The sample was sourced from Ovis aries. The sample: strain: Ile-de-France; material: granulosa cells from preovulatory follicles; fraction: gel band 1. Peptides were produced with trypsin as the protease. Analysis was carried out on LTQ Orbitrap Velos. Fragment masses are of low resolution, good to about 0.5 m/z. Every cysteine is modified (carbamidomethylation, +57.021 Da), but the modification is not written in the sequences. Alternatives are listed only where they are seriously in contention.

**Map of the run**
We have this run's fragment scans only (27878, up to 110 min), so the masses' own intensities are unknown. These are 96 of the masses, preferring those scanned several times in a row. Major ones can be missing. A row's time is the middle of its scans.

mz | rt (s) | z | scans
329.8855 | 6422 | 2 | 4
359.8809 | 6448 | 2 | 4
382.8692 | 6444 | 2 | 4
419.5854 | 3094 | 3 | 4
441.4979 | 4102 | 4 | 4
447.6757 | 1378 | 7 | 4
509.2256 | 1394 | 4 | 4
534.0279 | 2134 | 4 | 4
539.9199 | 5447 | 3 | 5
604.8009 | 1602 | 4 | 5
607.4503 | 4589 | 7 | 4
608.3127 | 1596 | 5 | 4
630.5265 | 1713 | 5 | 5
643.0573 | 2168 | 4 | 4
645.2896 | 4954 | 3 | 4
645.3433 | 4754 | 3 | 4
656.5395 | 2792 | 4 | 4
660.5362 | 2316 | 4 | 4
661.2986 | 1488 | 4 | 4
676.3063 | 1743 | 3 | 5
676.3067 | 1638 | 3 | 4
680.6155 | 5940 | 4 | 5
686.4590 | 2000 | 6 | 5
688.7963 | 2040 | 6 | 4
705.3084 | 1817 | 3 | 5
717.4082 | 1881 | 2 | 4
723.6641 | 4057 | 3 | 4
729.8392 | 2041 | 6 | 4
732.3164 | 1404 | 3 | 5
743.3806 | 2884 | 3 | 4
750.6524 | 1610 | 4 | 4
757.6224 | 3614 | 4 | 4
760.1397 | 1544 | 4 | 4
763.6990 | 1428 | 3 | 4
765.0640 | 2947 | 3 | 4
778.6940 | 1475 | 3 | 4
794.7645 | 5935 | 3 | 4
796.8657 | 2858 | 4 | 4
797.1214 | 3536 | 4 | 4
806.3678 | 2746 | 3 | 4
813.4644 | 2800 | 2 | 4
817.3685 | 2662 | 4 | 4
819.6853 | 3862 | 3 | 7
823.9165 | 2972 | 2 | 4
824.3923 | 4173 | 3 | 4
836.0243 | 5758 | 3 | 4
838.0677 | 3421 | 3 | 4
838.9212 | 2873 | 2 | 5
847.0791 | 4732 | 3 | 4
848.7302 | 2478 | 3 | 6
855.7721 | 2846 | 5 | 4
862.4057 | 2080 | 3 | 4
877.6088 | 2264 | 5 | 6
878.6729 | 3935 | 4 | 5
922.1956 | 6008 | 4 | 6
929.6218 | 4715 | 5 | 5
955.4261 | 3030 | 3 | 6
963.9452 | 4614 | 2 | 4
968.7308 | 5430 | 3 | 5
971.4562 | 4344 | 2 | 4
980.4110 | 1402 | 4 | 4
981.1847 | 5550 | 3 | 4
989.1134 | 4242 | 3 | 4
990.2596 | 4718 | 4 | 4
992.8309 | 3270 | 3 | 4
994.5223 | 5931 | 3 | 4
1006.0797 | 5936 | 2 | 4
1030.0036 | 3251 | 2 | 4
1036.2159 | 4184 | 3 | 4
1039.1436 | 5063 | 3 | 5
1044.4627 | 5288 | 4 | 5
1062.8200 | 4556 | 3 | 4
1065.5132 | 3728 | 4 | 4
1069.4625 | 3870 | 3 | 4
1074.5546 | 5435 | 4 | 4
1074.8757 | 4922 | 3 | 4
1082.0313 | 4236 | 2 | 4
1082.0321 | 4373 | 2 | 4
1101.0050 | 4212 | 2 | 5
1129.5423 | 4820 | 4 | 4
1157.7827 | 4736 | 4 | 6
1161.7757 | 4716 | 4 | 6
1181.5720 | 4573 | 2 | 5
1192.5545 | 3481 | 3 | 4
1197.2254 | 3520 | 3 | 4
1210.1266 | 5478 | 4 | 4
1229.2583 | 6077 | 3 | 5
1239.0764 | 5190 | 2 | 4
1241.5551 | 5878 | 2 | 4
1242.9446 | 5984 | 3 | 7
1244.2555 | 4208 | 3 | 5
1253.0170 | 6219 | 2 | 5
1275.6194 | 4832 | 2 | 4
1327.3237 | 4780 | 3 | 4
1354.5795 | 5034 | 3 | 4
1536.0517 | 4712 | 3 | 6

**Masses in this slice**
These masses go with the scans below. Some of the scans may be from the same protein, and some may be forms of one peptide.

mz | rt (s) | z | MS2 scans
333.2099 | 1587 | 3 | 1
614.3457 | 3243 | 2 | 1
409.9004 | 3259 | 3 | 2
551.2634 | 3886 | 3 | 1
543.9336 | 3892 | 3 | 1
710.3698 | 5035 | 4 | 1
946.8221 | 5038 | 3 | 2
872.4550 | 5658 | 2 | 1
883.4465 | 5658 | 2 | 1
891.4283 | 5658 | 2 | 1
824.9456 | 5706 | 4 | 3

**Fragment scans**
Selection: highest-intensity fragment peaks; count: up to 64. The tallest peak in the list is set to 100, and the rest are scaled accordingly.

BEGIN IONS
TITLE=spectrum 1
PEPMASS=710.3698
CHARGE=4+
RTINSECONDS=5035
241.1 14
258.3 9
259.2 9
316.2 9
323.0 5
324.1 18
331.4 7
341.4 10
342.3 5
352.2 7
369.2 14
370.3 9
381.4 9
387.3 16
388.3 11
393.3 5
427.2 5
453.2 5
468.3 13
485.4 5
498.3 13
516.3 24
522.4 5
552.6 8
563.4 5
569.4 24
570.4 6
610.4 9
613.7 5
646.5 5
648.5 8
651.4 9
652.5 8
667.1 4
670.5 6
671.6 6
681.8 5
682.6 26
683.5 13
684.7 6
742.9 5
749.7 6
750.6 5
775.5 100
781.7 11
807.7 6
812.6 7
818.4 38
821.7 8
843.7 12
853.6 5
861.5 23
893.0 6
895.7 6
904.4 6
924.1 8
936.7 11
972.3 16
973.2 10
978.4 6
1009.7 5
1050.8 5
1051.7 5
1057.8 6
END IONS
Interpretation: AGEEEPLAVAWSTNRFADLVLTHVGR
Match probability: 0.99
Alternatives: nothing close
From: Ig-like domain-containing protein (JEQ12_005802, A0A836CZR9)
Fragment assignments: b3 at 258.3, y3 at 331.4, b4-H2O at 369.2, b4 at 387.3, y4 at 468.3, b5-H2O at 498.3, b5 at 516.3, y5 at 569.4, y5 13C at 570.4, y6 at 682.6, y6 13C at 683.5, y13²⁺ at 749.7, y21³⁺ at 775.5, y7 at 781.7, y22³⁺ at 818.4, y15²⁺ at 843.7, y23³⁺ at 861.5, y16²⁺ at 936.7, y17²⁺ at 972.3, y9 at 1009.7

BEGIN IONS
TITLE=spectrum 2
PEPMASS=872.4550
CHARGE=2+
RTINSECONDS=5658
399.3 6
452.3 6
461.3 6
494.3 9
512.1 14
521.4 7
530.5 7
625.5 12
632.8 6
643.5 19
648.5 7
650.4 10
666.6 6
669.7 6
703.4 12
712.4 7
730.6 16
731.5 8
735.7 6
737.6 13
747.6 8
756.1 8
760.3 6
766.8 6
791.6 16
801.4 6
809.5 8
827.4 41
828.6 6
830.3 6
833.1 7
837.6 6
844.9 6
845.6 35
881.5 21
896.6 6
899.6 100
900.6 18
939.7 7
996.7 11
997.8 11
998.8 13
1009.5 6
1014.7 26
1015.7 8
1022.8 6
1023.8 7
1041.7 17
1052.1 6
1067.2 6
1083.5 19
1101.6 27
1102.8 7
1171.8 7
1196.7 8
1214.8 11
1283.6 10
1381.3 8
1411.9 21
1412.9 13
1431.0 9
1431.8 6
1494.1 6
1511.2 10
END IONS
Interpretation: SLLSELSDPVELQVAGS
Match probability: 0.99
Alternatives: nothing close
From: Ig-like domain-containing protein (JEQ12_005802, A0A836CZR9)
Fragment assignments: y5 at 461.3, b5 at 530.5, b6-H2O at 625.5, b6 at 643.5, y7 at 703.4, b7-H2O at 712.4, b7 at 730.6, b7 13C at 731.5, b8-H2O at 827.4, b8 at 845.6, y9 at 899.6, y9 13C at 900.6, y10-H2O at 996.7, y10 at 1014.7, y10 13C at 1015.7, b10-H2O at 1023.8, b10 at 1041.7, y11 at 1101.6, y11 13C at 1102.8, y12-H2O at 1196.7, y12 at 1214.8, b13 at 1411.9, y14 at 1431.0, y14 13C at 1431.8, b14-NH3 at 1494.1

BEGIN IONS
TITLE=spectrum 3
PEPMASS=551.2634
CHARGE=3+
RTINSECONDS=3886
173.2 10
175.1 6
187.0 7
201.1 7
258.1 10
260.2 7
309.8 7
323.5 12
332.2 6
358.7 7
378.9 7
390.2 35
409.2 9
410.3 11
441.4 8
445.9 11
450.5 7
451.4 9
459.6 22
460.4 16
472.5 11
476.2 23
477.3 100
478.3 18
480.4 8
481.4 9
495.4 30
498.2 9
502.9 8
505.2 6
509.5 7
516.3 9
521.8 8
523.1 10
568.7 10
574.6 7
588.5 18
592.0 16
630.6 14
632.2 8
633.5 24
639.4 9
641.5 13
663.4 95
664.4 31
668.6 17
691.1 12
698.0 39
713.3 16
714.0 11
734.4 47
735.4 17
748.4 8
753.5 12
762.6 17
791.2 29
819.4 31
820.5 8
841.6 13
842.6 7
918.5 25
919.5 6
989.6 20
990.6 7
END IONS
Interpretation: unassigned

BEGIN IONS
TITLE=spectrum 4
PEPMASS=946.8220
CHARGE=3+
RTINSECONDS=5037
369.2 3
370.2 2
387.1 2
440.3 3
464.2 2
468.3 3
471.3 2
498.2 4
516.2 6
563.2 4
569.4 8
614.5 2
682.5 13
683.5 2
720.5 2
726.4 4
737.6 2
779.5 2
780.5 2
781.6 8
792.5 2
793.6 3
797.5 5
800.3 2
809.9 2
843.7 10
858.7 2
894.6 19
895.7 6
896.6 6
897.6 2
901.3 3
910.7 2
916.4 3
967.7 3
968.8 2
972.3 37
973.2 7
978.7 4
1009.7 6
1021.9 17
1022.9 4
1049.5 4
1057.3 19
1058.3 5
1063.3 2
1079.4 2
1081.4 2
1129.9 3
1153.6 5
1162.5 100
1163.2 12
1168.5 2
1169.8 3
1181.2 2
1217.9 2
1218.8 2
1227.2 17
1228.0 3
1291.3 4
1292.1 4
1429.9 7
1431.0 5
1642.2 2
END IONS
Same neutral mass as scan 1, in a different charge state and at about the same time. Shared peaks include scan 1's b5, y4, y5, y6, y7, y9, y15²⁺ and y17²⁺.
Interpretation: AGEEEPLAVAWSTNRFADLVLTHVGR
Match probability: 0.99
Alternatives: nothing close
From: Ig-like domain-containing protein (JEQ12_005802, A0A836CZR9)
Fragment assignments: b4-H2O at 369.2, b4 at 387.1, y4 at 468.3, b5-H2O at 498.2, b5 at 516.2, y5 at 569.4, y11²⁺ at 614.5, y6 at 682.5, y6 13C at 683.5, b7 at 726.4, b8-H2O at 779.5, y7 at 781.6, b8 at 797.5, y15²⁺ at 843.7, y8 at 894.6, y8 13C at 895.7, b9 at 896.6, b9 13C at 897.6, b10 at 967.7, b10 13C at 968.8, y17²⁺ at 972.3, y9 at 1009.7, y18²⁺ at 1021.9, y19²⁺ at 1057.3, b11 at 1153.6, y21²⁺ at 1162.5, y23²⁺ at 1291.3

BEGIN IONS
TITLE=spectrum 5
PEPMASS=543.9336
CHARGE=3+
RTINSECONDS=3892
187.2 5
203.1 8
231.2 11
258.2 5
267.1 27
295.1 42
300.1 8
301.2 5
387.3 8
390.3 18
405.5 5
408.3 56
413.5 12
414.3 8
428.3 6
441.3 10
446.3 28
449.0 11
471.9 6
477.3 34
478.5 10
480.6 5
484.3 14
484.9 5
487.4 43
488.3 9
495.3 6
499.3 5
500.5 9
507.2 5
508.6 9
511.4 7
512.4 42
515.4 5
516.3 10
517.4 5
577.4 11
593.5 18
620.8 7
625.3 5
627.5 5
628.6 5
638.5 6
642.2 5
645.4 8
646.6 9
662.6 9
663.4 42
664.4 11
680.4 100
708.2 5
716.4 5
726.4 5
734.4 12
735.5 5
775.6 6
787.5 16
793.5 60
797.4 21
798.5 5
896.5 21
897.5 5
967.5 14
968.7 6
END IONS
Relative to scan 4, the neutral mass is about 1208.67 Da lighter. The peaks in common include scan 4's b4, b5, b7, b8, b9 and b10.
Interpretation: AGEEEPLAVAWSTNR
Match probability: 0.99
Alternatives: nothing close
From: Ig-like domain-containing protein (JEQ12_005802, A0A836CZR9)
Fragment assignments: b3 at 258.2, b4 at 387.3, y3 at 390.3, y7-H2O²⁺ at 408.3, b9²⁺ at 449.0, y4 at 477.3, b10²⁺ at 484.3, y9-H2O²⁺ at 500.5, b5 at 516.3, b11²⁺ at 577.4, y5-H2O at 645.4, b13-H2O²⁺ at 662.6, y5 at 663.4, y5 13C at 664.4, y6-H2O at 716.4, b7 at 726.4, y6 at 734.4, y6 13C at 735.5, b8 at 797.4, b8 13C at 798.5, b9 at 896.5, b9 13C at 897.5, b10 at 967.5, b10 13C at 968.7

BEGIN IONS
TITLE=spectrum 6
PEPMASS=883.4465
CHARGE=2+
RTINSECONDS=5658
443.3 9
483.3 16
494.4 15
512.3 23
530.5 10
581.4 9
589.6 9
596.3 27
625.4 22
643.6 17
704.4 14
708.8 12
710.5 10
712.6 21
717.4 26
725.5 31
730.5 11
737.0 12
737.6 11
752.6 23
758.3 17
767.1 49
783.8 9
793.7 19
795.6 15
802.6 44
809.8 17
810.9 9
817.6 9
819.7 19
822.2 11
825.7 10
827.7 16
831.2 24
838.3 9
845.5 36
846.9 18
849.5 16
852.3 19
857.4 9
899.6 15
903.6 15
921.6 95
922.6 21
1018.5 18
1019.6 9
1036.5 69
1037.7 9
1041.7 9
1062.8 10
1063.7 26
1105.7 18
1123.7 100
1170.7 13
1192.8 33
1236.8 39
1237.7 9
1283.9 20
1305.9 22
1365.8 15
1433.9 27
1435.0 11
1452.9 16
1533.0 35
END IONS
Interpretation: no peptide assigned

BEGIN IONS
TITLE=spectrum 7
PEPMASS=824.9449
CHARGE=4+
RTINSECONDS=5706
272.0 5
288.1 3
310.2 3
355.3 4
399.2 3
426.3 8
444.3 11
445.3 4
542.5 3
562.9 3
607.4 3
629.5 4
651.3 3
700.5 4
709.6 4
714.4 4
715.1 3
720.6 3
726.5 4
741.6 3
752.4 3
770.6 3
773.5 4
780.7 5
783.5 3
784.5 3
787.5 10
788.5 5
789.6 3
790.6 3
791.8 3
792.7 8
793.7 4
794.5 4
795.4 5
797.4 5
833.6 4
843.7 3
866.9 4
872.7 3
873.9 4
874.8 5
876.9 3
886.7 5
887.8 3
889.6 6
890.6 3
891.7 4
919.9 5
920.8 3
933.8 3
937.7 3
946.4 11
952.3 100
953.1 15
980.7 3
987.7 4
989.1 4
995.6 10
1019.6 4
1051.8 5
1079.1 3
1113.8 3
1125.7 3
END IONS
Interpretation: ATAAEPGTASPADLLRPVLDILHTVSASAGAAPR
Match probability: 0.90
Alternatives: nothing close
From: A-kinase anchoring protein 17A (AKAP17A, A0AC11DXN1)
Fragment assignments: b5-H2O at 426.3, b5 at 444.3, b5 13C at 445.3, y7 at 629.5, y8 at 700.5, y9 at 787.5, y9 13C at 788.5, y10 at 886.7, y10 13C at 887.8, y29³⁺ at 952.3, y11 at 987.7

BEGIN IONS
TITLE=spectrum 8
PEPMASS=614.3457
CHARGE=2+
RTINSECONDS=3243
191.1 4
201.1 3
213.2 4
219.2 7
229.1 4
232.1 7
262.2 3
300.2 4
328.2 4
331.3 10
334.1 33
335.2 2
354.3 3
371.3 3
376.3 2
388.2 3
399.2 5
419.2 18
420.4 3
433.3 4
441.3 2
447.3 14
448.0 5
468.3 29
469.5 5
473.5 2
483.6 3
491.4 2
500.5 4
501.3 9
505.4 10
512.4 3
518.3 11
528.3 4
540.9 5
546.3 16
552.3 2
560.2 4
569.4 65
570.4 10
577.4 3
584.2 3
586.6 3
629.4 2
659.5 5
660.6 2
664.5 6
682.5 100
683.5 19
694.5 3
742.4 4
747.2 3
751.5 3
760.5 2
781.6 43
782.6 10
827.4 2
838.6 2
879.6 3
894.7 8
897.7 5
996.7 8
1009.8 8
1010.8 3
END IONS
Against scan 4, this peptide measures about 1610.77 Da lighter. The peaks in common include scan 4's y4, y5, y6, y7, y8 and y9.
Interpretation: FADLVLTHVGR
Match probability: 0.99
Alternatives: nothing close
From: Ig-like domain-containing protein (JEQ12_005802, A0A836CZR9)
Fragment assignments: a2 at 191.1, b2-H2O at 201.1, b2 at 219.2, y2 at 232.1, y3 at 331.3, b3 at 334.1, a4 at 419.2, b4 at 447.3, y4 at 468.3, y4 13C at 469.5, y9²⁺ at 505.4, a5 or b10-H2O²⁺ at 518.3, b5-H2O at 528.3, y10²⁺ at 540.9, b5 at 546.3, y5-NH3 at 552.3, y5 at 569.4, y5 13C at 570.4, b6 at 659.5, b6 13C at 660.6, y6-H2O at 664.5, y6 at 682.5, y6 13C at 683.5, b7-H2O at 742.4, b7 at 760.5, y7 at 781.6, y7 13C at 782.6, y8 at 894.7, b8 at 897.7, b9 at 996.7, y9 at 1009.8, y9 13C at 1010.8

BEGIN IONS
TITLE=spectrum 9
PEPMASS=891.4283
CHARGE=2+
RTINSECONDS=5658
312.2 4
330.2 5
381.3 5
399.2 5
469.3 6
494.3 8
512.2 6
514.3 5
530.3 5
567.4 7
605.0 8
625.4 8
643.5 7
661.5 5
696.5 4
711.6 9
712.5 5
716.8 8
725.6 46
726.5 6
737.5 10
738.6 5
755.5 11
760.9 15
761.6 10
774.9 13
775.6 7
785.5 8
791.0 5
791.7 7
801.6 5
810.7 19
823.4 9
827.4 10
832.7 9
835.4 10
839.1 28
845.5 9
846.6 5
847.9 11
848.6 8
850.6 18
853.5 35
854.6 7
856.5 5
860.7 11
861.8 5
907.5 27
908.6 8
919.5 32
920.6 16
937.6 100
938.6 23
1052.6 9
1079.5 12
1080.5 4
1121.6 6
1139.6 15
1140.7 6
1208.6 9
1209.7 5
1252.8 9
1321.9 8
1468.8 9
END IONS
Interpretation: SLLSELSDPVELQVAGS with a calcium ion in place of two protons (+37.947 Da) (unlocalised)
Match probability: 0.40
Alternatives: anything else (confidence 0.60)
From: Ig-like domain-containing protein (JEQ12_005802, A0A836CZR9), if the peptide is right
Fragment assignments: b5 at 530.3, b6-H2O at 625.4, b6 at 643.5, y8-NH3 at 823.4, b8 at 845.5, b8 13C at 846.6, y9-H2O at 919.5, y9 at 937.6, y9 13C at 938.6, y10 at 1052.6, y11-H2O at 1121.6, y11 at 1139.6, y11 13C at 1140.7, b11 at 1208.6, b11 13C at 1209.7, y12 at 1252.8, b12 at 1321.9, y14 at 1468.8

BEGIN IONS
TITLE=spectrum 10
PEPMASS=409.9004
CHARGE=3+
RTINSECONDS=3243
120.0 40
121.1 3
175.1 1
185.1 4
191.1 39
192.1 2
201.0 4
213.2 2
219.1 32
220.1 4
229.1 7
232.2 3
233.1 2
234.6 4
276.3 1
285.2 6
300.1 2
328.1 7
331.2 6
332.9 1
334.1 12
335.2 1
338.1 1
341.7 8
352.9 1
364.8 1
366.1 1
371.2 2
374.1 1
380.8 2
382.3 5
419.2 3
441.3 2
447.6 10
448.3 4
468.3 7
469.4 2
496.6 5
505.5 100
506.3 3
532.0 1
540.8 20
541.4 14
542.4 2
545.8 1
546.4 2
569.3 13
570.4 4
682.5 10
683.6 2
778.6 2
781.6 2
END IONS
The same neutral mass as scan 8, in a different charge state and at about the same time. Recurring here: that scan's b5, y2, y3, y4, y5, y6, y9²⁺ and y10²⁺.
Interpretation: FADLVLTHVGR
Match probability: 0.99
Alternatives: nothing close
From: Ig-like domain-containing protein (JEQ12_005802, A0A836CZR9)
Fragment assignments: F immonium at 120.0, a2 at 191.1, b2-H2O at 201.0, b2 at 219.1, y2 at 232.2, y5²⁺ at 285.2, y3 at 331.2, b3 at 334.1, y6²⁺ at 341.7, y7-H2O²⁺ at 382.3, a4 at 419.2, y8²⁺ at 447.6, y4 at 468.3, y4 13C at 469.4, y9²⁺ at 505.5, y10²⁺ at 540.8, b5 at 546.4, y5 at 569.3, y5 13C at 570.4, y6 at 682.5, y6 13C at 683.6

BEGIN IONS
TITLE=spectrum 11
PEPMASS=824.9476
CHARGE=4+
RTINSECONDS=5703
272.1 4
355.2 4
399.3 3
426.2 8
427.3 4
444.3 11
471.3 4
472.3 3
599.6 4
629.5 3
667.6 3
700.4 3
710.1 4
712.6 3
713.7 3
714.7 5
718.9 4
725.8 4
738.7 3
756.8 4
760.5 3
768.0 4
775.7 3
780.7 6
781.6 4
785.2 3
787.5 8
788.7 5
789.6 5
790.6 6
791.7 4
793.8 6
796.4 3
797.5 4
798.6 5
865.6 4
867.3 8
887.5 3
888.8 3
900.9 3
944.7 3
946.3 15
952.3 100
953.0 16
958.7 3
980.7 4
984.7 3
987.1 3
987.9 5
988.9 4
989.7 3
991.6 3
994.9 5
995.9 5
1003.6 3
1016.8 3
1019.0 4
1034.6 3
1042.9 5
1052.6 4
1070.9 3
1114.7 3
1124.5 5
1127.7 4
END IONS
The same precursor as scan 7 and at about the same time. The peaks in common include scan 7's b5, y7, y8, y9 and y29³⁺.
Interpretation: ATAAEPGTASPADLLRPVLDILHTVSASAGAAPR
Match probability: 0.90
Alternatives: nothing close
From: A-kinase anchoring protein 17A (AKAP17A, A0AC11DXN1)
Fragment assignments: b5-H2O at 426.2, b5 at 444.3, y5 at 471.3, y7 at 629.5, y8 at 700.4, y9 at 787.5, y9 13C at 788.7, y26³⁺ at 867.3, y29-H2O³⁺ or y29-NH3³⁺ at 946.3, y29³⁺ at 952.3, y12 at 1124.5

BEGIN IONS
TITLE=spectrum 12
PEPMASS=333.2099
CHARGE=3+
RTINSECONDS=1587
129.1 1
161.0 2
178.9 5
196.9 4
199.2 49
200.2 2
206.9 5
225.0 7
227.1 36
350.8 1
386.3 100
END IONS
Interpretation: none found

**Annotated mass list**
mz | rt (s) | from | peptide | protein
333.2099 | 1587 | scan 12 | no label | -
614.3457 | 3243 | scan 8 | FADLVLTHVGR | Ig-like domain-containing protein (A0A836CZR9)
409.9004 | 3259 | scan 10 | FADLVLTHVGR | Ig-like domain-containing protein (A0A836CZR9)
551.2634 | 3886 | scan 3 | no label | -
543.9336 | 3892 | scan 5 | AGEEEPLAVAWSTNR | Ig-like domain-containing protein (A0A836CZR9)
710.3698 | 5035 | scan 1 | AGEEEPLAVAWSTNRFADLVLTHVGR | Ig-like domain-containing protein (A0A836CZR9)
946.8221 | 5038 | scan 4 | AGEEEPLAVAWSTNRFADLVLTHVGR | Ig-like domain-containing protein (A0A836CZR9)
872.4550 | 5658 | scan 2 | SLLSELSDPVELQVAGS | Ig-like domain-containing protein (A0A836CZR9)
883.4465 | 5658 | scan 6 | no label | -
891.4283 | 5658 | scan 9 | SLLSELSDPVELQVAGS plus a calcium ion in place of two protons (+37.947 Da), site not determined (only a guess) | Ig-like domain-containing protein (A0A836CZR9), if the peptide is right
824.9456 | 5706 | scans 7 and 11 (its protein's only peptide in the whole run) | ATAAEPGTASPADLLRPVLDILHTVSASAGAAPR | AKAP17A (rests on one peptide)

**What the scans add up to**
- Scans 1, 2, 4, 5, 8 and 10: 4 peptides of Ig-like domain-containing protein (JEQ12_005802, A0A836CZR9). These scans cover residues 445-470 and 487-503 of its 503 residues. Scan 9 may belong here too.